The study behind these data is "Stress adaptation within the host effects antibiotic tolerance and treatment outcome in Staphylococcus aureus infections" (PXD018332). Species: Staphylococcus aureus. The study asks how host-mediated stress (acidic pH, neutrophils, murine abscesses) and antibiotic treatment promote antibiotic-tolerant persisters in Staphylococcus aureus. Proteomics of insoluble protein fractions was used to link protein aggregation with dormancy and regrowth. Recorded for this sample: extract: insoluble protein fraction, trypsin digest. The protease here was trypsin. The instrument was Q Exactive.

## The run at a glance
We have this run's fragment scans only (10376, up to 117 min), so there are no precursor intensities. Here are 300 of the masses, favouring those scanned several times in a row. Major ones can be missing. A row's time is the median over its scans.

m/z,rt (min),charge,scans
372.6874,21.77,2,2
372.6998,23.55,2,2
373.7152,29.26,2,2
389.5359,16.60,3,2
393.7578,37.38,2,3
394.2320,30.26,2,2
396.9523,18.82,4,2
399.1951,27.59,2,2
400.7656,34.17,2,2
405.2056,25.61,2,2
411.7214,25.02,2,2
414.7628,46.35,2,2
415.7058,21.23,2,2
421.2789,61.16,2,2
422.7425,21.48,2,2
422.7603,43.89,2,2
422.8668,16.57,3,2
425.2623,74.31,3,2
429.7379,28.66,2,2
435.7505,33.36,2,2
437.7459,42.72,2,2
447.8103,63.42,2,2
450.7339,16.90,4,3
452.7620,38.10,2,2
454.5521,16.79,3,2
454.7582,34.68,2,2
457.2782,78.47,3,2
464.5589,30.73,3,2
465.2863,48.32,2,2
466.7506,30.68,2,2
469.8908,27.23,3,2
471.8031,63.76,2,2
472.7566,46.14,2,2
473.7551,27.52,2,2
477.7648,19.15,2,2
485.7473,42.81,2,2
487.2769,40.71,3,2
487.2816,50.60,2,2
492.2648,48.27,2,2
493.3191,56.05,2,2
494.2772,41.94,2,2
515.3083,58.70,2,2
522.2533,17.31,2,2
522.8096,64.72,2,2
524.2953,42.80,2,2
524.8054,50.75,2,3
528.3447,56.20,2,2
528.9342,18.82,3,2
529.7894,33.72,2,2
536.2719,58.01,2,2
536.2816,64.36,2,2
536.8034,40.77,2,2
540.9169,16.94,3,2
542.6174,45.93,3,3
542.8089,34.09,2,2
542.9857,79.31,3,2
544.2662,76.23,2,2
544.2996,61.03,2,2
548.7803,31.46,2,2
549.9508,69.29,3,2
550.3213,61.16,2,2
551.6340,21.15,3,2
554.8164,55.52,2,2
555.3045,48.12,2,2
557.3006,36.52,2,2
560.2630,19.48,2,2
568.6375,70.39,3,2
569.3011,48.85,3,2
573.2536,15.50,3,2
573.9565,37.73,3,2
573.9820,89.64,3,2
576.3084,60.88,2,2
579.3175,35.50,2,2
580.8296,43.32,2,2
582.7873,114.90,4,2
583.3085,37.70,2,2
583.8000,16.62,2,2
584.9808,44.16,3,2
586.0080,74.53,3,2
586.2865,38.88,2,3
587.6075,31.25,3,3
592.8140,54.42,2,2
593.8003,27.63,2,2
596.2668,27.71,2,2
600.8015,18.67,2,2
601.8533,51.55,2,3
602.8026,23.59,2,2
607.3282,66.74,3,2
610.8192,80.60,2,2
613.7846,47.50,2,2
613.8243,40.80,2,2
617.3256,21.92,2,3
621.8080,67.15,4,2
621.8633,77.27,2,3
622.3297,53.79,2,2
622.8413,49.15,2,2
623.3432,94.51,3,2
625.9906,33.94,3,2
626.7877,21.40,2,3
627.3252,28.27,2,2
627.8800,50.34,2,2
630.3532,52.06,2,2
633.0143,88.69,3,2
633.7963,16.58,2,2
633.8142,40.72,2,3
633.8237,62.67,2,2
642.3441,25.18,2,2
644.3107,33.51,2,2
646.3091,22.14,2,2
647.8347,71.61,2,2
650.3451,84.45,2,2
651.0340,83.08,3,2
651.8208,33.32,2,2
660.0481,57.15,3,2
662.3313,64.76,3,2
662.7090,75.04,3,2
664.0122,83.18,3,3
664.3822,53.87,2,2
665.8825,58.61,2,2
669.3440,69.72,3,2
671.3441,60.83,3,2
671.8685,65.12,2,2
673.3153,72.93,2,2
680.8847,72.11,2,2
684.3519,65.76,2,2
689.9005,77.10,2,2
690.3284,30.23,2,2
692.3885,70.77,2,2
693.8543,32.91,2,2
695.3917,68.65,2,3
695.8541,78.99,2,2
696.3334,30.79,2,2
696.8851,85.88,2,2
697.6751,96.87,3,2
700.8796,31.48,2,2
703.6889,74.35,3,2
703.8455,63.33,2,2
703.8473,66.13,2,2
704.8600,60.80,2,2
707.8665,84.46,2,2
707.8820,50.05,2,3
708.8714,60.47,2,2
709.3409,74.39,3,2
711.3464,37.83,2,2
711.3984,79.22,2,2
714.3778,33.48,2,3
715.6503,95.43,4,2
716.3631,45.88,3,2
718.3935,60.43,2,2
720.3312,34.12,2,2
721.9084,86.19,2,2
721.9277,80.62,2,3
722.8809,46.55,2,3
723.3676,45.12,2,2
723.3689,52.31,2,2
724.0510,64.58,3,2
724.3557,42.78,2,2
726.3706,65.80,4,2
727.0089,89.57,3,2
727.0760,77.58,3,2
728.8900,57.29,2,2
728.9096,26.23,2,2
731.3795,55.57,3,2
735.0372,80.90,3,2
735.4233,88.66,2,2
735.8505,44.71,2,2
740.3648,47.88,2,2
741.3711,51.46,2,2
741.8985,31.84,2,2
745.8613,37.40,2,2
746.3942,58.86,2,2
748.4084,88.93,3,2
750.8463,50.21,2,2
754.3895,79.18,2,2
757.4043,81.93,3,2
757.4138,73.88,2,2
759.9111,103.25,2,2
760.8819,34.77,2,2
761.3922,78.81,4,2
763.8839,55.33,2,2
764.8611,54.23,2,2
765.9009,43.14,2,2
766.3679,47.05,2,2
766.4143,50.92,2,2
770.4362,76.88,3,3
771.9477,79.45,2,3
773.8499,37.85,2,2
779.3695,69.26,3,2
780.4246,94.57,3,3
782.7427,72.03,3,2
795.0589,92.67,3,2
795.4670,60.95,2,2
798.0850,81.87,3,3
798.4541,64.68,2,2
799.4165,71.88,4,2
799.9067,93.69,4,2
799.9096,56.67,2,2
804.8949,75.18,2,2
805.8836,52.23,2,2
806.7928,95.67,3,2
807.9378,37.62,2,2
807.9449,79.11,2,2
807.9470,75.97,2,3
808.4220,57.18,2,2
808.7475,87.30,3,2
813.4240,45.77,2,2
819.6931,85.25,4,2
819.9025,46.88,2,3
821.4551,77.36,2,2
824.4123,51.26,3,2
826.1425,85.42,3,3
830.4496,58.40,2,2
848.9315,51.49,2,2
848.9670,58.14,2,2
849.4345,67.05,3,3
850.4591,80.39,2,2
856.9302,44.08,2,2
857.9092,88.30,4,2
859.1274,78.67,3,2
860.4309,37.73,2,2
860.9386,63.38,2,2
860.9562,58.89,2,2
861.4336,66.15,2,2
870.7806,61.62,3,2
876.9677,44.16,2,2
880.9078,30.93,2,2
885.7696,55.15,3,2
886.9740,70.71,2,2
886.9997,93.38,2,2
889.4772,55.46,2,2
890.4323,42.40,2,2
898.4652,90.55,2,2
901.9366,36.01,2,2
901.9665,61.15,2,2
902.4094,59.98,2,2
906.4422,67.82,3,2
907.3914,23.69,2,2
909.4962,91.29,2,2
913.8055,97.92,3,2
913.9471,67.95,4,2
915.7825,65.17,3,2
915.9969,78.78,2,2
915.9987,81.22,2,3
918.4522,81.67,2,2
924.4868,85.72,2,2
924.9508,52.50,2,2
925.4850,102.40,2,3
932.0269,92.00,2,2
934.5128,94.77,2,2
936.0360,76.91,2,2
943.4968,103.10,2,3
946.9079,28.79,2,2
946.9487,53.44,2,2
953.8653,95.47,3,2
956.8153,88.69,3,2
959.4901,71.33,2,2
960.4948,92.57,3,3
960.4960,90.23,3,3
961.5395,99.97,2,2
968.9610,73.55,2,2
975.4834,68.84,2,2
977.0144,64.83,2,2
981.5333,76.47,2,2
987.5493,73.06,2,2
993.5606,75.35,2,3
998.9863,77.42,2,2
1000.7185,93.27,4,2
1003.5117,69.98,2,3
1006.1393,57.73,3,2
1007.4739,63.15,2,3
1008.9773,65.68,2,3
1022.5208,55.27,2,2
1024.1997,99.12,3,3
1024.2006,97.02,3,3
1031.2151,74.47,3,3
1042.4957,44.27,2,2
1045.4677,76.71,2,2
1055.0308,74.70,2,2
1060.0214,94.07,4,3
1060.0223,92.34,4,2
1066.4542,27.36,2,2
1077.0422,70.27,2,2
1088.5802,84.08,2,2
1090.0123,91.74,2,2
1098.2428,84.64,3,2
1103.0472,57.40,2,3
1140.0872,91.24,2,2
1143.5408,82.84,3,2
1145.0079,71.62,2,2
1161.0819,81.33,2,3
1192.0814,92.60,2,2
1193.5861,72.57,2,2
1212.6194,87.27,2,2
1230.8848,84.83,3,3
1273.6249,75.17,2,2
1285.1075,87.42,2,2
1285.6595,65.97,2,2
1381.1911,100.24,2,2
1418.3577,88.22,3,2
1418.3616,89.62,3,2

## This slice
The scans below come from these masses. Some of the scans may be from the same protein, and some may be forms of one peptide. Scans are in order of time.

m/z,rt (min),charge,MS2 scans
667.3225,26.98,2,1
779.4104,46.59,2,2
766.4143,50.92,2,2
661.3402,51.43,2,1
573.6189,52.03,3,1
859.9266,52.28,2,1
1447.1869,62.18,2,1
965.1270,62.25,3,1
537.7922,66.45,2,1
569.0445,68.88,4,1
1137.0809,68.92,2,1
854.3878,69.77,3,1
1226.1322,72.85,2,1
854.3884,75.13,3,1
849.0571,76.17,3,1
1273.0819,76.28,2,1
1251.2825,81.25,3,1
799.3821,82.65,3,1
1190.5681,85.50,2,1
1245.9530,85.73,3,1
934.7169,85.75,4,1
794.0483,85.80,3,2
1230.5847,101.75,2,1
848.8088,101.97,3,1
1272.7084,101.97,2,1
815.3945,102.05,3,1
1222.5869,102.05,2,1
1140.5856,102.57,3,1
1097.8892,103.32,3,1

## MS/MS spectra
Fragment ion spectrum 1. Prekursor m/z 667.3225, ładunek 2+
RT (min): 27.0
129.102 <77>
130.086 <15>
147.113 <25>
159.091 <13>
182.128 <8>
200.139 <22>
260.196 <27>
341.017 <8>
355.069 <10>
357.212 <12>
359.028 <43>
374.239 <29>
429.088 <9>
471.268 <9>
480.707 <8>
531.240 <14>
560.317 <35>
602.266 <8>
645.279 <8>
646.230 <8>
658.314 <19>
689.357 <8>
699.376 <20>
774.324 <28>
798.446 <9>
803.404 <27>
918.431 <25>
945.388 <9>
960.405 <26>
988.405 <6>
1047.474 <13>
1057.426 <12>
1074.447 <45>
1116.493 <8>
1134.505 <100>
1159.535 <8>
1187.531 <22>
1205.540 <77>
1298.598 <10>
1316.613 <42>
ID: KASEDNEWNLK
Estimated confidence: high
Lower-ranked matches: none close
Peak labels: 1134.505 (y9), 129.102 (y1-H2O), 1205.540 (y10), 1074.447 (b9), 560.317 (y4), 374.239 (y3), 774.324 (b7), 260.196 (y2), 803.404 (y6), 960.405 (b8), 147.113 (y1), 918.431 (y7), 200.139 (b2), 1187.531 (b10), 658.314 (prec-H2O++), 130.086 (y1-NH3), 531.240 (b5), 1047.474 (y8), 159.091 (immonium W), 357.212 (y3-NH3), 1057.426 (b9-NH3), 1159.535 (a10), 689.357 (y5), 480.707 (b8++), 1116.493 (y9-H2O), 645.279 (b6), 182.128 (b2-H2O)

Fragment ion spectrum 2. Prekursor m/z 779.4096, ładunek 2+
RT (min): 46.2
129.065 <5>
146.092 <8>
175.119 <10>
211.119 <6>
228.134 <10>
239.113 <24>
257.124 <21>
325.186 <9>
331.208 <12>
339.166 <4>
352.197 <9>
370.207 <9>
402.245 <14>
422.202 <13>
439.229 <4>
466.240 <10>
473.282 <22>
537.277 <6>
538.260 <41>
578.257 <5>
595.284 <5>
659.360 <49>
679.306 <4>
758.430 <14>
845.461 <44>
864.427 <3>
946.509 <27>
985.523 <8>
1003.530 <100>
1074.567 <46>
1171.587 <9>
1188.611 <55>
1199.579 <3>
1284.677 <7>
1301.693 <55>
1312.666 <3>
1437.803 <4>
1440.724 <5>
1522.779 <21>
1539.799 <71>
ID: QQLNAGTSVWAAGVR
Estimated confidence: high
Lower-ranked matches: none close
Peak labels: 1003.530 (y10), 1188.611 (y12), 1301.693 (y13), 659.360 (y6), 1074.567 (y11), 845.461 (y8), 538.260 (b5-NH3), 946.509 (y9), 239.113 (b2-H2O), 473.282 (y5), 257.124 (b2), 402.245 (y4), 758.430 (y7), 331.208 (y3), 466.240 (b4-H2O), 228.134 (internal LN), 175.119 (y1), 370.207 (b3), 1171.587 (y12-NH3), 352.197 (b3-H2O), 985.523 (y10-H2O), 1284.677 (y13-NH3), 537.277 (b5-H2O), 595.284 (b6-NH3), 129.065 (internal AG)

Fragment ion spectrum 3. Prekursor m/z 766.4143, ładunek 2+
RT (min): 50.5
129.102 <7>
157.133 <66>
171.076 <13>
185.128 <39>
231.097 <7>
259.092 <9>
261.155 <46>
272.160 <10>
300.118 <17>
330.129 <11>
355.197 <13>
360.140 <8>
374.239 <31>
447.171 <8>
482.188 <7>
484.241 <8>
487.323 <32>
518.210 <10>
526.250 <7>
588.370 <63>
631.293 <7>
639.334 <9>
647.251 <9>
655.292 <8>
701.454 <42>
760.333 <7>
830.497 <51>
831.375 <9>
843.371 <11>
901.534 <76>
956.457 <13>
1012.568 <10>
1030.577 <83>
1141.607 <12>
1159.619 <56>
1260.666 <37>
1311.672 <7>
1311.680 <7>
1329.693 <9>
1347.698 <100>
ID: AISTEEAEITLINK
Estimated confidence: high
Lower-ranked matches: none close
Peak labels: 1347.698 (y12), 1030.577 (y9), 901.534 (y8), 157.133 (a2), 588.370 (y5), 1159.619 (y10), 830.497 (y7), 261.155 (y2), 701.454 (y6), 185.128 (b2), 1260.666 (y11), 487.323 (y4), 374.239 (y3), 355.197 (b4-H2O), 1141.607 (y10-H2O), 330.129 (internal EEA), 272.160 (b3), 1012.568 (y9-H2O), 1329.693 (y12-H2O), 259.092 (internal EE), 831.375 (b8), 484.241 (b5-H2O), 447.171 (internal STEE), 360.140 (internal TEE), 231.097 (internal TE), 129.102 (y1-H2O), 631.293 (b6)

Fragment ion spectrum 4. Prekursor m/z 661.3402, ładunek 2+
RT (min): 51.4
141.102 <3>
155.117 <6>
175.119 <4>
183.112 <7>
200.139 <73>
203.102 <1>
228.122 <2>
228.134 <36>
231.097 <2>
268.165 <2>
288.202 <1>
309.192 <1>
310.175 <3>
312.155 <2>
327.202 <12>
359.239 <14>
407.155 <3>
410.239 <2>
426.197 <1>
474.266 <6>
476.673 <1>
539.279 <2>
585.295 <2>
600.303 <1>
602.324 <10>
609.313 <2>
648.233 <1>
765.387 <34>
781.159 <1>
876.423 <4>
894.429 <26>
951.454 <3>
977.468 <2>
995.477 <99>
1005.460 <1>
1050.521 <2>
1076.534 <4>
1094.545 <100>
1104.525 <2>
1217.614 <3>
ID: NIVTEYQDALR
Estimated confidence: high
Lower-ranked matches: none close
Peak labels: 1094.545 (y9), 995.477 (y8), 200.139 (a2), 228.134 (b2), 765.387 (y6), 894.429 (y7), 359.239 (y3), 327.202 (b3), 602.324 (y5), 474.266 (y4), 175.119 (y1), 1076.534 (y9-H2O), 876.423 (y7-H2O), 310.175 (b3-NH3), 407.155 (internal YQD), 977.468 (y8-H2O), 585.295 (y5-NH3), 410.239 (b4-H2O), 539.279 (b5-H2O), 231.097 (internal TE), 309.192 (b3-H2O), 288.202 (y2), 203.102 (internal TE-CO)

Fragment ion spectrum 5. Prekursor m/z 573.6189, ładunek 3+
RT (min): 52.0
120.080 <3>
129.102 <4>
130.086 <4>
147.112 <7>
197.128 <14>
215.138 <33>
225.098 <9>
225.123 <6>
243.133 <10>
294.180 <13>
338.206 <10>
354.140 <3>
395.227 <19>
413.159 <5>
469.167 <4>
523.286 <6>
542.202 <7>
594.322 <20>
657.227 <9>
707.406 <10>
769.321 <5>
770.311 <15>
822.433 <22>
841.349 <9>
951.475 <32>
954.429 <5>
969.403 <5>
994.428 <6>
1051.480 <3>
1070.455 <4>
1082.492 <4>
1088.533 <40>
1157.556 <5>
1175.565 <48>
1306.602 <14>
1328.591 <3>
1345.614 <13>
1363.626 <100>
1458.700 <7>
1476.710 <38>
ID: ELLGMSHEDIAQTFK
Estimated confidence: high
Lower-ranked matches: none close
Peak labels: 1363.626 (y12), 1175.565 (y10), 1088.533 (y9), 1476.710 (y13), 215.138 (a2), 951.475 (y8), 822.433 (y7), 594.322 (y5), 395.227 (y3), 1306.602 (y11), 1345.614 (y12-H2O), 294.180 (y2), 243.133 (b2), 338.206 (b3-H2O), 707.406 (y6), 225.098 (internal SH), 1458.700 (y13-H2O), 147.112 (y1), 523.286 (y4), 225.123 (b2-H2O), 994.428 (b9-H2O), 1157.556 (y10-H2O), 413.159 (internal GMSH), 469.167 (internal SHED), 129.102 (y1-H2O), 130.086 (y1-NH3), 120.080 (immonium F), 354.140 (internal SHE)

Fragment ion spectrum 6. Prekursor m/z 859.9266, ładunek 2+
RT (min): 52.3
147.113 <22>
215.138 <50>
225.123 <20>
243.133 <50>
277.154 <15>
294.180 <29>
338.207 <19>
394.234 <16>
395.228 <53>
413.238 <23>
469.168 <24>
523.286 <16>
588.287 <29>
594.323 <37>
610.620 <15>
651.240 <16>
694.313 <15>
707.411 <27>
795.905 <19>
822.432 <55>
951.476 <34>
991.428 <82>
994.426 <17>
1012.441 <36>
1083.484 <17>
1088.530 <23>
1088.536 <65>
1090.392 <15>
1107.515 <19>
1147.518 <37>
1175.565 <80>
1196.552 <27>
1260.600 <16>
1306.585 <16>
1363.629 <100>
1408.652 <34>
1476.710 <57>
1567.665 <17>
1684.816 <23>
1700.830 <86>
Same neutral mass as scan 5, at another charge and at about the same time. The peaks in common include that scan's y5, y6, y7, y8, y9, y10, y12 and y13.
ID: ELLGMSHEDIAQTFK
Estimated confidence: high
Lower-ranked matches: none close
Peak labels: 1363.629 (y12), 1175.565 (y10), 1088.536 (y9), 1476.710 (y13), 822.432 (y7), 395.228 (y3), 243.133 (b2), 215.138 (a2), 594.323 (y5), 1012.441 (b9), 951.476 (y8), 294.180 (y2), 588.287 (y10++), 707.411 (y6), 1196.552 (b11), 469.168 (internal SHED), 413.238 (b4), 147.113 (y1), 225.123 (b2-H2O), 338.207 (b3-H2O), 1107.515 (b10-H2O), 994.426 (b9-H2O), 523.286 (y4), 277.154 (y2-NH3)

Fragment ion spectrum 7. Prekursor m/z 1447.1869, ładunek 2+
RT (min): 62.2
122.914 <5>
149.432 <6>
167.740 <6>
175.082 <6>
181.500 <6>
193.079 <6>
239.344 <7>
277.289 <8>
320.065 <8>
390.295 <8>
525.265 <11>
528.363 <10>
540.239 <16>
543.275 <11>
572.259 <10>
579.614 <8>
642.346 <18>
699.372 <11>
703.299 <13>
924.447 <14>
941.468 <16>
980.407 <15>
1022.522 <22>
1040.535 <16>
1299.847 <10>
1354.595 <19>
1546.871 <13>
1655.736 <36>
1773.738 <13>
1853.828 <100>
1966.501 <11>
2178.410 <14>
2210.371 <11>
ID: DVVATGVQNGVPTPGFSSSINYYDSYR
Estimated confidence: fairly high
Lower-ranked matches: none close
Peak labels: 1853.828 (y16), 1655.736 (y14), 1022.522 (b11-H2O), 1354.595 (y11), 642.346 (b7), 1040.535 (b11), 540.239 (y4), 941.468 (b10), 980.407 (y7), 924.447 (b10-NH3), 703.299 (y5), 543.275 (b6), 525.265 (b6-H2O)

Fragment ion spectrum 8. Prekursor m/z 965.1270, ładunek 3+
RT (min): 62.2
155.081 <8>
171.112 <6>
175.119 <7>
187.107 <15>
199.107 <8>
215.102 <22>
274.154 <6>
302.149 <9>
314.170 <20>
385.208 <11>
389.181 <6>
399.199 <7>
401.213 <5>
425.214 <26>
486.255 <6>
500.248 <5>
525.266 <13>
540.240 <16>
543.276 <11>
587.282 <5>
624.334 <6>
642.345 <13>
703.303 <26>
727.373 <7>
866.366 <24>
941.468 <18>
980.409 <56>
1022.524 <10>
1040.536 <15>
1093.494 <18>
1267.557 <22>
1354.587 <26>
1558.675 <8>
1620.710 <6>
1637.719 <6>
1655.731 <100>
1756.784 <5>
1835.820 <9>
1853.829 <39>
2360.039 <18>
Same neutral mass as scan 7, in a different charge state and at about the same time. Shared peaks include scan 7's b10, b11, y4, y5, y7, y11, y14 and y16.
ID: DVVATGVQNGVPTPGFSSSINYYDSYR
Estimated confidence: high
Lower-ranked matches: none close
Peak labels: 1655.731 (y14), 980.409 (y7), 1853.829 (y16), 703.303 (y5), 425.214 (y3), 1354.587 (y11), 866.366 (y6), 1267.557 (y10), 215.102 (b2), 314.170 (b3), 1093.494 (y8), 941.468 (b10), 540.240 (y4), 187.107 (a2), 1040.536 (b11), 525.266 (b6-H2O), 642.345 (b7), 385.208 (b4), 543.276 (b6), 1022.524 (b11-H2O), 302.149 (internal PGF), 1835.820 (y16-H2O), 1558.675 (y13), 155.081 (internal PG), 199.107 (internal PT), 399.199 (internal GVQN), 175.119 (y1), 389.181 (internal PGFS), 171.112 (internal VA), 1637.719 (y14-H2O), 486.255 (b5), 624.334 (b7-H2O), 587.282 (internal PTPGFS), 1756.784 (y15), 500.248 (internal PTPGF)

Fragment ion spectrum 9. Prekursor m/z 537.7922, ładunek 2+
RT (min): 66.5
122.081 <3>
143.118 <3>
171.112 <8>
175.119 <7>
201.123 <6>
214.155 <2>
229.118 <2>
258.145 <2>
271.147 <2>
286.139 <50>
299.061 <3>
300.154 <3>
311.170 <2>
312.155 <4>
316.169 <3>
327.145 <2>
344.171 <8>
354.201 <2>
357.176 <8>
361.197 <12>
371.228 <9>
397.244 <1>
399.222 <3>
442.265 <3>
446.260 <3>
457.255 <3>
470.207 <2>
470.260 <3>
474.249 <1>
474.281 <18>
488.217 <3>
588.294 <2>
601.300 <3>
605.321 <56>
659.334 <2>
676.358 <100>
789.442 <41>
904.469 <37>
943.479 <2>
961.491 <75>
ID: LGDLAMIWR
Estimated confidence: high
Lower-ranked matches: none close
Peak labels: 676.358 (y5), 961.491 (y8), 605.321 (y4), 286.139 (b3), 789.442 (y6), 904.469 (y7), 474.281 (y3), 361.197 (y2), 371.228 (a4), 344.171 (y2-NH3), 357.176 (internal GDLA), 171.112 (b2), 175.119 (y1), 201.123 (internal DL-CO), 300.154 (internal DLA), 457.255 (y3-NH3), 316.169 (internal LAM), 442.265 (a5), 601.300 (b6), 143.118 (a2), 470.260 (b5), 399.222 (b4), 229.118 (internal DL), 943.479 (y8-H2O), 588.294 (y4-NH3), 258.145 (a3), 659.334 (y5-NH3)

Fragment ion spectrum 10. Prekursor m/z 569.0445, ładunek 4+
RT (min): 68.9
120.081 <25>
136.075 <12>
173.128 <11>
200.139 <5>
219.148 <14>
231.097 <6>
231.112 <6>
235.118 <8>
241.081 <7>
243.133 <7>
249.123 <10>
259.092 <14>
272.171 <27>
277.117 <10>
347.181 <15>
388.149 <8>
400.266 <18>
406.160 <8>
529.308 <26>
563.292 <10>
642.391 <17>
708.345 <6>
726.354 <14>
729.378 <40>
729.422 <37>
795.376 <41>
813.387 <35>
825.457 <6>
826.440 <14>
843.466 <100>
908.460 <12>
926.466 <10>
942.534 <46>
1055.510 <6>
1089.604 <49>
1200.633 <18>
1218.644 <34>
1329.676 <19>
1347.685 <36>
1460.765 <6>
ID: NIHPTYSLEEFVNSLEKPR
Estimated confidence: high
Lower-ranked matches: none close
Peak labels: 843.466 (y7), 1089.604 (y9), 942.534 (y8), 795.376 (b7-H2O), 729.422 (y6), 1347.685 (y11), 813.387 (b7), 1218.644 (y10), 272.171 (y2), 529.308 (y4), 120.081 (immonium F), 1329.676 (y11-H2O), 400.266 (y3), 1200.633 (y10-H2O), 642.391 (y5), 347.181 (b3-H2O), 726.354 (b6), 826.440 (y7-NH3), 259.092 (internal EE), 136.075 (immonium Y), 908.460 (b8-H2O), 249.123 (internal EF-CO), 926.466 (b8), 277.117 (internal EF), 563.292 (b5), 388.149 (internal EEF-H2O), 406.160 (internal EEF), 235.118 (internal HP), 243.133 (internal LE), 241.081 (internal EE-H2O), 231.097 (internal EE-CO), 825.457 (y7-H2O), 1460.765 (y12), 1055.510 (b9), 708.345 (b6-H2O), 200.139 (a2)

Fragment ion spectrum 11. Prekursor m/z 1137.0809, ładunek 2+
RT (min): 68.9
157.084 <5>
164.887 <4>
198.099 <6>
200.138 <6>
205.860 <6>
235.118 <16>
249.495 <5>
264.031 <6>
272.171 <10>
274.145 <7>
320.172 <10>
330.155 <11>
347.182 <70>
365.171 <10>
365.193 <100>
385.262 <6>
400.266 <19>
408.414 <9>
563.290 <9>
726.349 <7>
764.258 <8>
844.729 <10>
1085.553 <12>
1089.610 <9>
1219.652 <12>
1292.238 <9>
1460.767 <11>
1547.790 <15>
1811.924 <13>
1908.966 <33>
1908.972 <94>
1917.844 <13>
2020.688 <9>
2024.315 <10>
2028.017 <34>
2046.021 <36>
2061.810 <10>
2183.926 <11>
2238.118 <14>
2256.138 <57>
The same neutral mass as scan 10, in a different charge state and at about the same time. Shared peaks include scan 10's b5, b6, y2, y3, y9 and y12.
ID: NIHPTYSLEEFVNSLEKPR
Estimated confidence: high
Lower-ranked matches: none close
Peak labels: 365.193 (b3), 1908.972 (y16), 347.182 (b3-H2O), 2046.021 (y17), 2028.017 (y17-H2O), 400.266 (y3), 235.118 (internal HP), 1547.790 (y13), 1811.924 (y15), 1460.767 (y12), 272.171 (y2), 563.290 (b5), 1089.610 (y9), 726.349 (b6), 200.138 (a2)

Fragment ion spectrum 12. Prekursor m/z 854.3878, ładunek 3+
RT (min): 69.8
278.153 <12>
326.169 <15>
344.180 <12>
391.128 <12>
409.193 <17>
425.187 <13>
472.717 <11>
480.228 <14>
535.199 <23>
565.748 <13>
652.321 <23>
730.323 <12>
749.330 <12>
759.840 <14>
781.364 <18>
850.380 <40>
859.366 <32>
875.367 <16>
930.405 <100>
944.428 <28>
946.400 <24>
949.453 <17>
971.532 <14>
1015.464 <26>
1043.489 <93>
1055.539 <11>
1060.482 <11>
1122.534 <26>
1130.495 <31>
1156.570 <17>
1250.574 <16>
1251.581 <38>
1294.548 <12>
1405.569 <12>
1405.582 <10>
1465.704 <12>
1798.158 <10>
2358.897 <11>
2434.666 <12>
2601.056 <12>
ID: MVHNGIEYADM[Oxidation]QLIAESYAMMK
Estimated confidence: high
Lower-ranked matches: none close
Peak labels: 930.405 (y8), 1043.489 (y9), 859.366 (y7), 1130.495 (b10), 944.428 (b8), 1015.464 (b9), 652.321 (b6), 781.364 (b7), 409.193 (y3), 1156.570 (y10), 759.840 (b13++), 480.228 (y4), 565.748 (b10++), 278.153 (y2), 391.128 (internal DM[Oxidation]Q), 730.323 (y6), 472.717 (b8++), 1405.582 (b12)

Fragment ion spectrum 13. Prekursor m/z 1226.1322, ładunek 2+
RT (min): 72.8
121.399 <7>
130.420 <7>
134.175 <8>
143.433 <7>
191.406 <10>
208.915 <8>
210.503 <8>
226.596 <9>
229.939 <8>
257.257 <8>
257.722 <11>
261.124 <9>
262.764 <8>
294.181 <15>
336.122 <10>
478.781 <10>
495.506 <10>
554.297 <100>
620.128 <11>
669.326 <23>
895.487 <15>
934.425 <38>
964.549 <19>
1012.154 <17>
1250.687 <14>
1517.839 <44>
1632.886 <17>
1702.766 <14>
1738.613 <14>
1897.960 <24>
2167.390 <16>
ID: IKDAYDNNPGLQNLLLDPYFK
Estimated confidence: fairly high
Lower-ranked matches: none close
Peak labels: 554.297 (y4), 1517.839 (y13), 934.425 (b8), 1897.960 (b17), 669.326 (y5), 294.181 (y2), 895.487 (y7), 1250.687 (y10), 261.124 (internal PY)

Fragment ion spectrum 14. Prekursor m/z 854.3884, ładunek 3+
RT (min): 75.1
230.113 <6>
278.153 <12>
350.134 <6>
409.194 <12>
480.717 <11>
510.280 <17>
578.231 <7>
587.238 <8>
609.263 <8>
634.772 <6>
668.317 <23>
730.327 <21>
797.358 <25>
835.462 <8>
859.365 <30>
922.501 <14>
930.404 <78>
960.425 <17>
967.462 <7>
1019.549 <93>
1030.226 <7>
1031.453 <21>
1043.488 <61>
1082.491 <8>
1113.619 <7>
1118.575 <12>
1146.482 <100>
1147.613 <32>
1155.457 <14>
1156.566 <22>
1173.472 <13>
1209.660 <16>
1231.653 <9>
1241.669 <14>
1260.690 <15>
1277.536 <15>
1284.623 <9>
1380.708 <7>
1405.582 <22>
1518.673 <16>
Same precursor as scan 12, but 5 min later. A modification may sit on another residue here, which would move the fragments between the two sites. The peaks in common include scan 12's b12, y2, y3, y6, y7, y8, y9 and y10.
ID: M[Oxidation]VHNGIEYADMQLIAESYAMMK
Estimated confidence: high
Lower-ranked matches: none close
Peak labels: 1146.482 (b10), 930.404 (y8), 1043.488 (y9), 859.365 (y7), 797.358 (b7), 668.317 (b6), 1405.582 (b12), 1156.566 (y10), 730.327 (y6), 1031.453 (b9), 960.425 (b8), 1518.673 (b13), 1277.536 (b11), 409.194 (y3), 278.153 (y2), 480.717 (b8++), 1284.623 (y11), 1082.491 (b10-CH4SO), 967.462 (b9-CH4SO), 350.134 (internal YAD)

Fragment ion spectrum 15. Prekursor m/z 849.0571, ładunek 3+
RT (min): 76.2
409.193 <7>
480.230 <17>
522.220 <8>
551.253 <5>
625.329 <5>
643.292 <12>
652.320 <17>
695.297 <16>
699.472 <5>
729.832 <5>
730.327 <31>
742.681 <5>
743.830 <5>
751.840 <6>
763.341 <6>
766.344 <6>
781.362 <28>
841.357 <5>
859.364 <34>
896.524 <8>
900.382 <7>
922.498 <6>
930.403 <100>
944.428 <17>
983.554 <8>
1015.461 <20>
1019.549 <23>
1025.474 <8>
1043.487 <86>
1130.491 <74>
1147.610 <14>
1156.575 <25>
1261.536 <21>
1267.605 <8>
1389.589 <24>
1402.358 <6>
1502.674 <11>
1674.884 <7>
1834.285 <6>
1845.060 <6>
Against scan 12, the neutral mass is about 15.99 Da lighter. The peaks in common include that scan's b10, y3, y4, y6, y7, y8, y9 and y10. Moved by the same mass, divided by the ion's charge: that scan's b12 to 1389.589, b13++ to 751.840.
ID: MVHNGIEYADMQLIAESYAMMK
Estimated confidence: high
Lower-ranked matches: none close
Peak labels: 930.403 (y8), 1043.487 (y9), 1130.491 (b10), 859.364 (y7), 730.327 (y6), 781.362 (b7), 1156.575 (y10), 1389.589 (b12), 1261.536 (b11), 1015.461 (b9), 944.428 (b8), 652.320 (b6), 480.230 (y4), 695.297 (b12++), 643.292 (y5), 1502.674 (b13), 1267.605 (y11-NH3), 1025.474 (y9-H2O), 409.193 (y3), 751.840 (b13++), 841.357 (y7-H2O)

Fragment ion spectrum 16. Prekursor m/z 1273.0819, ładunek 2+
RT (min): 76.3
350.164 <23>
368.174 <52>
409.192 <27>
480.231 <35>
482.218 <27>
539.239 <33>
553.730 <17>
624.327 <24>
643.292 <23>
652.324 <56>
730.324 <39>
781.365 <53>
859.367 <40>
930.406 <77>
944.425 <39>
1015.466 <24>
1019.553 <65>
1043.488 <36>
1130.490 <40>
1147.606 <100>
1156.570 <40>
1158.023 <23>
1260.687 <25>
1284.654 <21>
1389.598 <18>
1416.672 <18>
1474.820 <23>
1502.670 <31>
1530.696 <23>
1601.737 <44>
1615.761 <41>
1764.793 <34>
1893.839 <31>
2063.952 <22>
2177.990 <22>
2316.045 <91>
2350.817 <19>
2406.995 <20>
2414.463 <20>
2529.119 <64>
The same neutral mass as scan 15, at another charge and at about the same time. The peaks in common include that scan's y3, y4, y5, y6, y7, y8, y9 and y10.
ID: MVHNGIEYADMQLIAESYAMMK
Estimated confidence: high
Lower-ranked matches: none close
Peak labels: 930.406 (y8), 652.324 (b6), 781.365 (b7), 368.174 (b3), 1601.737 (y14), 1615.761 (b14), 1130.490 (b10), 1156.570 (y10), 859.367 (y7), 730.324 (y6), 944.425 (b8), 1043.488 (y9), 480.231 (y4), 1764.793 (y15), 539.239 (b5), 1893.839 (y16), 1502.670 (b13), 482.218 (b4), 409.192 (y3), 1015.466 (b9), 624.327 (a6), 643.292 (y5), 1158.023 (y20++), 350.164 (b3-H2O), 1530.696 (y13), 2177.990 (y19), 2063.952 (y18), 1389.598 (b12)

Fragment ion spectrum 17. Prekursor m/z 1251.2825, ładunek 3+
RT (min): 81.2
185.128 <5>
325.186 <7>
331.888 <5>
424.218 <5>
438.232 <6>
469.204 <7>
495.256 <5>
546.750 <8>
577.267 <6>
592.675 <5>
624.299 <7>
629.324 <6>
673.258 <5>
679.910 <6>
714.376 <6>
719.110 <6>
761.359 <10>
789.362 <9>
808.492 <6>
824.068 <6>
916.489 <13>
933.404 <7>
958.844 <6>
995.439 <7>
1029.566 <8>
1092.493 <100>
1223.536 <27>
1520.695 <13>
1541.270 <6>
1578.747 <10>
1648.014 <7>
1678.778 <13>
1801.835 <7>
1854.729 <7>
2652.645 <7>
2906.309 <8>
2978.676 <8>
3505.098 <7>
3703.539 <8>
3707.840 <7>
ID: ALAQSAINFIGM[Oxidation]GVSGGEIGALTGPSLMPGGQEEAYNK
Estimated confidence: fairly high
Lower-ranked matches: none close
Peak labels: 1092.493 (y10), 1223.536 (y11), 916.489 (b9), 1678.778 (y16), 1520.695 (y14), 789.362 (y15++), 1029.566 (b10), 546.750 (y10++), 469.204 (internal PGGQE), 995.439 (y9), 624.299 (y5), 495.256 (y4), 424.218 (y3), 185.128 (b2)

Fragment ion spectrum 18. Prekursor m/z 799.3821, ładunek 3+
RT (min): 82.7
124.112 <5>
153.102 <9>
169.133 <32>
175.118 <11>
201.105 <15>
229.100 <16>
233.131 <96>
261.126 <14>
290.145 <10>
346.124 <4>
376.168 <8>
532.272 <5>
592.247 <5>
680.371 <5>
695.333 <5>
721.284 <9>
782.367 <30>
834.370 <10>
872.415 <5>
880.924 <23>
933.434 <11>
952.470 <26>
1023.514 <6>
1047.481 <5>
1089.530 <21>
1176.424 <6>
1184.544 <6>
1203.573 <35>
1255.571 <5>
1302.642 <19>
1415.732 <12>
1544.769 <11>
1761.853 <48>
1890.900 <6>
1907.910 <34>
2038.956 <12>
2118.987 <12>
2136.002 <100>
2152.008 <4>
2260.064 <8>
ID: M[Oxidation]LPMFSEELVNHAVSYLEDR
Estimated confidence: high
Lower-ranked matches: none close
Peak labels: 2136.002 (y18), 233.131 (a2), 1203.573 (y10), 1907.910 (y16), 782.367 (y6), 952.470 (y8), 880.924 (y15++), 1089.530 (y9), 1302.642 (y11), 229.100 (internal PM), 201.105 (internal PM-CO), 261.126 (b2), 1415.732 (y12), 2118.987 (y18-NH3), 2038.956 (y17), 175.118 (y1), 1544.769 (y13), 290.145 (y2), 721.284 (internal PMFSEE), 376.168 (internal PMF), 1890.900 (y16-NH3), 532.272 (y4), 695.333 (y5), 872.415 (y15-NH3++), 592.247 (internal PMFSE), 346.124 (internal SEE)

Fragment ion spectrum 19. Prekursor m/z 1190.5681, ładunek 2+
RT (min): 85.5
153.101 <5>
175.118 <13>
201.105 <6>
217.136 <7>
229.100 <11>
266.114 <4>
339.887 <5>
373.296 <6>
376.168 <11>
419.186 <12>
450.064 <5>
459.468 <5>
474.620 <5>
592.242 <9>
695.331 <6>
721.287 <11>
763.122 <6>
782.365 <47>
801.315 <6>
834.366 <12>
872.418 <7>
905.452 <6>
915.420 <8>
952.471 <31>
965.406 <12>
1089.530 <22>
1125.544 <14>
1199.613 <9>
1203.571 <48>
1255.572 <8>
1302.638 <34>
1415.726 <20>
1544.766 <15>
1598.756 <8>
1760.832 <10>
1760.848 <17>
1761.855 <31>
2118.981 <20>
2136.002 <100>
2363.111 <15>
Against scan 18, this peptide measures about 16.00 Da lighter. Shared peaks include that scan's y6, y8, y9, y10, y11, y12, y13 and y18.
ID: MLPMFSEELVNHAVSYLEDR
Estimated confidence: high
Lower-ranked matches: none close
Peak labels: 2136.002 (y18), 1203.571 (y10), 782.365 (y6), 1302.638 (y11), 1761.855 (y15 13C), 952.471 (y8), 1089.530 (y9), 2118.981 (y18-NH3), 1415.726 (y12), 1760.848 (y15), 1544.766 (y13), 175.118 (y1), 419.186 (y3), 965.406 (b8), 229.100 (internal PM), 376.168 (internal PMF), 721.287 (internal PMFSEE), 592.242 (internal PMFSE), 1598.756 (b14), 217.136 (a2), 872.418 (y15-NH3++), 695.331 (y5), 201.105 (internal PM-CO)

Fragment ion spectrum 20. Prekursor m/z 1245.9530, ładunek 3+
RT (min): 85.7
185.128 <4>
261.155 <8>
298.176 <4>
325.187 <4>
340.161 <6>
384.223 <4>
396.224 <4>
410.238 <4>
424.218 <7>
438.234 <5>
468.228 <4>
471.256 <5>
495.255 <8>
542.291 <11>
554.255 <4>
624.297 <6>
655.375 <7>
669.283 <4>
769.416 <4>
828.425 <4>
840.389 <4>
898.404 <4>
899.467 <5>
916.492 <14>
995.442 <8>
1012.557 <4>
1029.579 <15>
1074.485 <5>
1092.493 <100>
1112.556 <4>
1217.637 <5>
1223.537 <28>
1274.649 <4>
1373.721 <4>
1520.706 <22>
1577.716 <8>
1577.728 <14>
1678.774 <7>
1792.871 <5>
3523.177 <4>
Against scan 17, the neutral mass is about 15.99 Da lighter. The peaks in common include scan 17's y3, y4, y5, y9, y10, y11, y14 and y16.
ID: ALAQSAINFIGMGVSGGEIGALTGPSLMPGGQEEAYNK
Estimated confidence: high
Lower-ranked matches: none close
Peak labels: 1092.493 (y10), 1223.537 (y11), 1520.706 (y14), 1029.579 (b10), 1577.728 (y15), 916.492 (b9), 542.291 (b6), 995.442 (y9), 495.255 (y4), 261.155 (y2), 655.375 (b7), 1678.774 (y16), 424.218 (y3), 340.161 (internal PGGQ), 624.297 (y5), 1217.637 (b12), 899.467 (b9-NH3), 471.256 (b5), 1074.485 (y10-H2O), 769.416 (b8), 185.128 (b2), 298.176 (internal PSL), 1373.721 (b14), 1274.649 (b13), 384.223 (b4)

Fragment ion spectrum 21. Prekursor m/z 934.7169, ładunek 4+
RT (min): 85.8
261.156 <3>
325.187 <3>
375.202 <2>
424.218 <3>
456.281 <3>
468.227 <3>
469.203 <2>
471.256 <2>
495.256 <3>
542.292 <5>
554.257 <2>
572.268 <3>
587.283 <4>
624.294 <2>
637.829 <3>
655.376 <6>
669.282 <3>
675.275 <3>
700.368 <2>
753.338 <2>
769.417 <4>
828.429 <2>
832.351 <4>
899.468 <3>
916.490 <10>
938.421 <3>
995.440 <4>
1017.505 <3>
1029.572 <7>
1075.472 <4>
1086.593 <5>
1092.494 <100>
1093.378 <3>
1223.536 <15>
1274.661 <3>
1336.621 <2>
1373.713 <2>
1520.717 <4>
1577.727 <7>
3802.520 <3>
Same neutral mass as scan 20, at another charge and at about the same time. Shared peaks include scan 20's y2, y3, y4, y5, y9, y10, y11 and y15.
ID: ALAQSAINFIGMGVSGGEIGALTGPSLMPGGQEEAYNK
Estimated confidence: high
Lower-ranked matches: none close
Peak labels: 1092.494 (y10), 1223.536 (y11), 916.490 (b9), 1577.727 (y15), 1029.572 (b10), 655.376 (b7), 542.292 (b6), 1086.593 (b11), 769.417 (b8), 995.440 (y9), 1075.472 (y10-NH3), 424.218 (y3), 495.256 (y4), 899.468 (b9-NH3), 938.421 (y8), 1274.661 (b13), 261.156 (y2), 624.294 (y5), 1373.713 (b14), 1336.621 (y12), 753.338 (y6), 375.202 (internal INF), 469.203 (internal PGGQE), 471.256 (b5)

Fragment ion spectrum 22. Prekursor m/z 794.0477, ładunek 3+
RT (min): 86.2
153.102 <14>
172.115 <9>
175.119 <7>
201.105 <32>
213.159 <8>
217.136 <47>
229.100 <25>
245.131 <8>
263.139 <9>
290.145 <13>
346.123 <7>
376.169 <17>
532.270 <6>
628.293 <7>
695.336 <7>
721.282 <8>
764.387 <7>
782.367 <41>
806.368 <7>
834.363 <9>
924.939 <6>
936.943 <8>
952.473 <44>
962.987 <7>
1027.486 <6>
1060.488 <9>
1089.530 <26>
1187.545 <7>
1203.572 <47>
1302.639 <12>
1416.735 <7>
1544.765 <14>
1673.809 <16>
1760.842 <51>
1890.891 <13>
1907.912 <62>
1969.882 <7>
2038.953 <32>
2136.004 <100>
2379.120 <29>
The same neutral mass as scan 19, in a different charge state. The peaks in common include that scan's y6, y8, y9, y10, y11, y13, y15 and y18.
ID: MLPMFSEELVNHAVSYLEDR
Estimated confidence: high
Lower-ranked matches: none close
Peak labels: 2136.004 (y18), 1907.912 (y16), 1760.842 (y15), 217.136 (a2), 1203.572 (y10), 952.473 (y8), 782.367 (y6), 201.105 (internal PM-CO), 2038.953 (y17), 1089.530 (y9), 229.100 (internal PM), 376.169 (internal PMF), 1673.809 (y14), 1544.765 (y13), 290.145 (y2), 1890.891 (y16-NH3), 1302.639 (y11), 1060.488 (b9-H2O), 213.159 (internal LV), 245.131 (b2), 721.282 (internal PMFSEE), 346.123 (internal SEE), 175.119 (y1), 695.336 (y5), 924.939 (b16++), 532.270 (y4)

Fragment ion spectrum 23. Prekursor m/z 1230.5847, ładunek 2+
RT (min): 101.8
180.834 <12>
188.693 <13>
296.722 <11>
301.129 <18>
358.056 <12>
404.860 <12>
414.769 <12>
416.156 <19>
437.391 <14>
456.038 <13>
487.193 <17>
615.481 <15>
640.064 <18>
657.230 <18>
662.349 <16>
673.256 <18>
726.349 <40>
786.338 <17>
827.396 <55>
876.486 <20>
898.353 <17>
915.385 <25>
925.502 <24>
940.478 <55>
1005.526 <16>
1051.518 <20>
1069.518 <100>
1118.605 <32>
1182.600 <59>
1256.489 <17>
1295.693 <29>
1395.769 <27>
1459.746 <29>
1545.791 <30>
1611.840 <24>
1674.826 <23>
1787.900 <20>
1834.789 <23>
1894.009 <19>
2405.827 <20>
ID: DWNAGELESYLIEITGDIFM[Oxidation]K
Estimated confidence: high
Lower-ranked matches: none close
Peak labels: 1069.518 (y9), 1182.600 (y10), 940.478 (y8), 827.396 (y7), 726.349 (y6), 1118.605 (y10-CH4SO), 1545.791 (y13), 1295.693 (y11), 915.385 (b8), 1674.826 (y14), 1787.900 (y15), 876.486 (y8-CH4SO), 1051.518 (y9-H2O), 416.156 (b3), 673.256 (b6), 301.129 (internal WN), 786.338 (b7), 487.193 (b4), 898.353 (b8-NH3), 1005.526 (y9-CH4SO), 662.349 (y6-CH4SO)

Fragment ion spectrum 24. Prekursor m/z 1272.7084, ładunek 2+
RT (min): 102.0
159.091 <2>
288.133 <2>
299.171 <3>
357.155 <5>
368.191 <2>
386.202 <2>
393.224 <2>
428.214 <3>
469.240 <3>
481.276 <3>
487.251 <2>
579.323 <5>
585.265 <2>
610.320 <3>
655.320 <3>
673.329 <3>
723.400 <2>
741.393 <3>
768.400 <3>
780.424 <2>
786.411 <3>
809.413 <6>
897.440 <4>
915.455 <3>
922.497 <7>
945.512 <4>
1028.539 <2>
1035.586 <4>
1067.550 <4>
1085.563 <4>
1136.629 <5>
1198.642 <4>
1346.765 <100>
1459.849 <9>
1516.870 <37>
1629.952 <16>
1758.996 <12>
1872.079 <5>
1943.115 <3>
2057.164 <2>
ID: WTSINALELGIPLTIITESVFAR
Estimated confidence: high
Lower-ranked matches: none close
Peak labels: 1346.765 (y12), 1516.870 (y14), 1629.952 (y15), 1758.996 (y16), 1459.849 (y13), 922.497 (y8), 809.413 (y7), 579.323 (y5), 1872.079 (y17), 1136.629 (y10), 357.155 (b3-H2O), 1085.563 (b10), 1067.550 (b10-H2O), 1035.586 (y9), 897.440 (b8-H2O), 1198.642 (b11), 673.329 (b6), 915.455 (b8), 299.171 (internal INA), 786.411 (b7), 1943.115 (y18), 655.320 (b6-H2O), 768.400 (b7-H2O), 428.214 (internal NALE), 1028.539 (b9), 393.224 (y3), 288.133 (b2), 386.202 (internal SINA), 159.091 (immonium W), 585.265 (b5-NH3), 2057.164 (y19)

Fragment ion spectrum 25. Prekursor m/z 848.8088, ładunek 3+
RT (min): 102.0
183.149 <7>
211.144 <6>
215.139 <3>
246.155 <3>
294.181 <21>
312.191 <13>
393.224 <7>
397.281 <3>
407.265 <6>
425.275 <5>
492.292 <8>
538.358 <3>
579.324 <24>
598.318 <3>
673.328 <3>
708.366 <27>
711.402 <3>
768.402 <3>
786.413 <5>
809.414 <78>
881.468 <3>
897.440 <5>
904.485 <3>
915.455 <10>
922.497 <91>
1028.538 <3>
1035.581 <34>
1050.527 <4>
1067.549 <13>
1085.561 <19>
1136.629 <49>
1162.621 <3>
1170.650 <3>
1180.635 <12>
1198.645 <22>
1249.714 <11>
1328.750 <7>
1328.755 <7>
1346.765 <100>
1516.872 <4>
The same neutral mass as scan 24, at another charge and at about the same time. The peaks in common include that scan's y3, y5, y7, y8, y9, y10, y12 and y14.
ID: WTSINALELGIPLTIITESVFAR
Estimated confidence: high
Lower-ranked matches: none close
Peak labels: 1346.765 (y12), 922.497 (y8), 809.414 (y7), 1136.629 (y10), 1035.581 (y9), 708.366 (y6), 579.324 (y5), 1198.645 (b11), 294.181 (internal PLT-H2O), 1085.561 (b10), 312.191 (internal PLT), 1067.549 (b10-H2O), 1180.635 (b11-H2O), 1249.714 (y11), 915.455 (b8), 492.292 (y4), 1328.755 (y12-H2O), 393.224 (y3), 183.149 (internal IP-CO), 211.144 (internal IP), 425.275 (internal IPLT), 786.413 (b7), 897.440 (b8-H2O), 1516.872 (y14), 538.358 (internal PLTII), 215.139 (internal LT), 904.485 (y8-H2O), 768.402 (b7-H2O), 246.155 (y2), 1170.650 (y22-H2O++), 673.328 (b6), 1028.538 (b9)

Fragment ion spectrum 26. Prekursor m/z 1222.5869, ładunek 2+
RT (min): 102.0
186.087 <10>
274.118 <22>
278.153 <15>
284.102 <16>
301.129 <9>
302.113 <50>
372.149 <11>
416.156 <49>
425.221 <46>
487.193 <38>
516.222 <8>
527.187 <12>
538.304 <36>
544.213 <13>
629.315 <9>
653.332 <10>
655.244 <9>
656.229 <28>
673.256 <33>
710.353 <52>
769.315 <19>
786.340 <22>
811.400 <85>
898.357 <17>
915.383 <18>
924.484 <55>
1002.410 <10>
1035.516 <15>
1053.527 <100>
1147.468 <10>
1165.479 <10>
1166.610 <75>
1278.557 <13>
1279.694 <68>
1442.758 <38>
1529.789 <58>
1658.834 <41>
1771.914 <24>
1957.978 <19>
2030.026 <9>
Compared with scan 23, the neutral mass is about 16.00 Da lighter. Shared peaks include that scan's b3, b4, b6, b7 and b8. Shifted by that mass: scan 23's y6 to 710.353, y7 to 811.400, y8 to 924.484, y9 to 1053.527, y10 to 1166.610.
ID: DWNAGELESYLIEITGDIFMK
Estimated confidence: high
Lower-ranked matches: none close
Peak labels: 1053.527 (y9), 811.400 (y7), 1166.610 (y10), 1279.694 (y11), 1529.789 (y13), 924.484 (y8), 710.353 (y6), 302.113 (b2), 416.156 (b3), 425.221 (y3), 1658.834 (y14), 1442.758 (y12), 487.193 (b4), 538.304 (y4), 673.256 (b6), 656.229 (b6-NH3), 1771.914 (y15), 274.118 (a2), 786.340 (b7), 769.315 (b7-NH3), 1957.978 (y17), 915.383 (b8), 898.357 (b8-NH3), 284.102 (b2-H2O), 1035.516 (y9-H2O), 278.153 (y2), 544.213 (b5), 1278.557 (b11), 527.187 (b5-NH3), 372.149 (internal NAGE), 653.332 (y5), 1147.468 (b10-H2O), 1002.410 (b9), 1165.479 (b10), 186.087 (internal NA), 301.129 (internal WN), 655.244 (b6-H2O), 516.222 (a5)

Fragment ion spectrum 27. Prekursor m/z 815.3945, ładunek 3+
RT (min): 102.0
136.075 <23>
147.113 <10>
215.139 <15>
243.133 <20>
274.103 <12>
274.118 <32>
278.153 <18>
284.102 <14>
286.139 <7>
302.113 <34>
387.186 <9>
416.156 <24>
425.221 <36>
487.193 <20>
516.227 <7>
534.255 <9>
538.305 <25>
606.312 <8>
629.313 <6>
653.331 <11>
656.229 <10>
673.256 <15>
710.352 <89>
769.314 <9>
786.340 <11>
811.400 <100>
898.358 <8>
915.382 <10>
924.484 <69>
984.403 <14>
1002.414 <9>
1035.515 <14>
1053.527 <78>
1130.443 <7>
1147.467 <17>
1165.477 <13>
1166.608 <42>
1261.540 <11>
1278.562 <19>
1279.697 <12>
Same neutral mass as scan 26, at another charge and at about the same time. Shared peaks include scan 26's y4, y5, y6, y7, y8, y9, y10 and y11.
ID: DWNAGELESYLIEITGDIFMK
Estimated confidence: high
Lower-ranked matches: none close
Peak labels: 811.400 (y7), 710.352 (y6), 1053.527 (y9), 924.484 (y8), 1166.608 (y10), 425.221 (y3), 302.113 (b2), 274.118 (a2), 538.305 (y4), 416.156 (b3), 136.075 (immonium Y), 243.133 (internal EL), 487.193 (b4), 1278.562 (b11), 278.153 (y2), 1147.467 (b10-H2O), 673.256 (b6), 215.139 (internal IT), 984.403 (b9-H2O), 1035.515 (y9-H2O), 284.102 (b2-H2O), 1165.477 (b10), 274.103 (internal TGD), 1279.697 (y11), 1261.540 (b11-NH3), 786.340 (b7), 653.331 (y5), 656.229 (b6-NH3), 147.113 (y1), 915.382 (b8), 387.186 (internal ITGD), 769.314 (b7-NH3), 1002.414 (b9), 898.358 (b8-NH3), 286.139 (internal GDI)

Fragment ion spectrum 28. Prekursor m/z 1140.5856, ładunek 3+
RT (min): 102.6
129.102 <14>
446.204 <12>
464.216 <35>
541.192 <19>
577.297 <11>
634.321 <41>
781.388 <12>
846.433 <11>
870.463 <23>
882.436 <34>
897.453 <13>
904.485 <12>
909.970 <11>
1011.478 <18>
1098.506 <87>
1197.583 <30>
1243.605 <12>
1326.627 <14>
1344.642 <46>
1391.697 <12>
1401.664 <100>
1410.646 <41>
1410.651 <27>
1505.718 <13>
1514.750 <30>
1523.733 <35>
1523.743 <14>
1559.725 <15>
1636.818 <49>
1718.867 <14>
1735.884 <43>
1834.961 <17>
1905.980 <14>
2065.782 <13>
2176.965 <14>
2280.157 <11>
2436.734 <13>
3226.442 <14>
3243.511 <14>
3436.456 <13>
ID: KVETNQGIYDFDILVVALGFVSETFGIEGMK
Estimated confidence: high
Lower-ranked matches: none close
Peak labels: 1401.664 (y13), 1098.506 (y10), 1636.818 (b14), 1344.642 (y12), 1735.884 (b15), 634.321 (y6), 1523.733 (b13), 464.216 (y4), 882.436 (y8), 1197.583 (y11), 1514.750 (y14), 1410.651 (b12), 870.463 (b8), 541.192 (internal YDFD), 1011.478 (y9), 1834.961 (b16), 1718.867 (b15-NH3), 1326.627 (y12-H2O), 1523.743 (y28-NH3++), 129.102 (y1-H2O), 1905.980 (b17), 1505.718 (b13-H2O), 781.388 (y7), 446.204 (y4-H2O), 577.297 (y5)

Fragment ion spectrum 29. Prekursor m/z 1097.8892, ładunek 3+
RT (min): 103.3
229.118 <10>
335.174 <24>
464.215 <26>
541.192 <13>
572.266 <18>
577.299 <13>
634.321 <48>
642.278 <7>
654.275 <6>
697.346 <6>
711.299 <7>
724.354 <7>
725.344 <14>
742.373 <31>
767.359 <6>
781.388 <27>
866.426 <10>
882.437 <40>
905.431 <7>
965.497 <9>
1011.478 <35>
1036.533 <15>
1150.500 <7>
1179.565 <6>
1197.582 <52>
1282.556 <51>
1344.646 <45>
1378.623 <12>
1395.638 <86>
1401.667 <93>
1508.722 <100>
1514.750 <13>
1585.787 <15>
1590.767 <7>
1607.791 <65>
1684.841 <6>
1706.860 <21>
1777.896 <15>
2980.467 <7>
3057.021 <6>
Relative to scan 28, this peptide measures about 128.09 Da lighter. Shared peaks include scan 28's y6, y7, y8, y9, y11, y12, y13 and y14. Moved by the same mass: that scan's b8 to 742.373 (b7 here), b12 to 1282.556 (b11 here), b13 to 1395.638 (b12 here), b14 to 1508.722 (b13 here), b15 to 1607.791 (b14 here).
ID: VETNQGIYDFDILVVALGFVSETFGIEGMK
Estimated confidence: high
Lower-ranked matches: none close
Peak labels: 1508.722 (b13), 1401.667 (y13), 1395.638 (b12), 1607.791 (b14), 1197.582 (y11), 1282.556 (b11), 634.321 (y6), 1344.646 (y12), 882.437 (y8), 1011.478 (y9), 742.373 (b7), 781.388 (y7), 464.215 (y4), 335.174 (y3), 1706.860 (b15), 572.266 (b5), 1585.787 (y15), 1777.896 (b16), 725.344 (b7-NH3), 1514.750 (y14), 577.299 (y5), 541.192 (internal YDFD), 1378.623 (b12-NH3), 229.118 (b2), 905.431 (b8), 1590.767 (b14-NH3), 724.354 (b7-H2O), 1150.500 (b10-NH3), 1179.565 (y11-H2O)

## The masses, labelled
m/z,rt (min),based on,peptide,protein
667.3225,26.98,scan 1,KASEDNEWNLK,gnd
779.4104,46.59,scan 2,QQLNAGTSVWAAGVR,SAV0941
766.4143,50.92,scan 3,AISTEEAEITLINK,SAV0941
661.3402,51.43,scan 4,NIVTEYQDALR,gnd
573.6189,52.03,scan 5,ELLGMSHEDIAQTFK,gnd
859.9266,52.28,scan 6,ELLGMSHEDIAQTFK,gnd
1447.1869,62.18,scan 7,DVVATGVQNGVPTPGFSSSINYYDSYR,gnd
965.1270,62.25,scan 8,DVVATGVQNGVPTPGFSSSINYYDSYR,gnd
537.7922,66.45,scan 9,LGDLAMIWR,gnd
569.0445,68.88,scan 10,NIHPTYSLEEFVNSLEKPR,gnd
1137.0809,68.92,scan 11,NIHPTYSLEEFVNSLEKPR,gnd
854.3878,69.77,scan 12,MVHNGIEYADM[Oxidation]QLIAESYAMMK,gnd
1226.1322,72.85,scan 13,IKDAYDNNPGLQNLLLDPYFK,gnd
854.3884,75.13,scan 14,M[Oxidation]VHNGIEYADMQLIAESYAMMK,gnd
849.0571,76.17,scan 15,MVHNGIEYADMQLIAESYAMMK,gnd
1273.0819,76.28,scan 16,MVHNGIEYADMQLIAESYAMMK,gnd
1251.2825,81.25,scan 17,ALAQSAINFIGM[Oxidation]GVSGGEIGALTGPSLMPGGQEEAYNK,gnd
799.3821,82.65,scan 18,M[Oxidation]LPMFSEELVNHAVSYLEDR,SAV0941
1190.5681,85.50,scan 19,MLPMFSEELVNHAVSYLEDR,SAV0941
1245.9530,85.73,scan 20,ALAQSAINFIGMGVSGGEIGALTGPSLMPGGQEEAYNK,gnd
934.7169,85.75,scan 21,ALAQSAINFIGMGVSGGEIGALTGPSLMPGGQEEAYNK,gnd
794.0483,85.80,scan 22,MLPMFSEELVNHAVSYLEDR,SAV0941
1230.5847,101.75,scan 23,DWNAGELESYLIEITGDIFM[Oxidation]K,gnd
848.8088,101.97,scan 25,WTSINALELGIPLTIITESVFAR,gnd
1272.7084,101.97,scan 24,WTSINALELGIPLTIITESVFAR,gnd
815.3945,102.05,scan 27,DWNAGELESYLIEITGDIFMK,gnd
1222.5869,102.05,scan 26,DWNAGELESYLIEITGDIFMK,gnd
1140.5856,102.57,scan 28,KVETNQGIYDFDILVVALGFVSETFGIEGMK,SAV0941
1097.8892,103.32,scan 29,VETNQGIYDFDILVVALGFVSETFGIEGMK,SAV0941

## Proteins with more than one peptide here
- Scans 1, 4, 5, 6, 7, 8, 9, 10, 11, 12, 13, 14, 15, 16, 17, 20, 21, 23, 24, 25, 26 and 27: 11 peptides of 6-phosphogluconate dehydrogenase, decarboxylating (gnd, P63334). These scans cover residues 49-67, 113-150, 183-240, 264-286, 341-360 and 373-431 of its 468 residues.
- Scans 2, 3, 18, 19, 22, 28 and 29: 5 peptides of Type II NADH:quinone oxidoreductase (SAV0941, Q99VE0). These scans cover residues 27-40, 92-122, 206-225 and 252-266 of its 402 residues.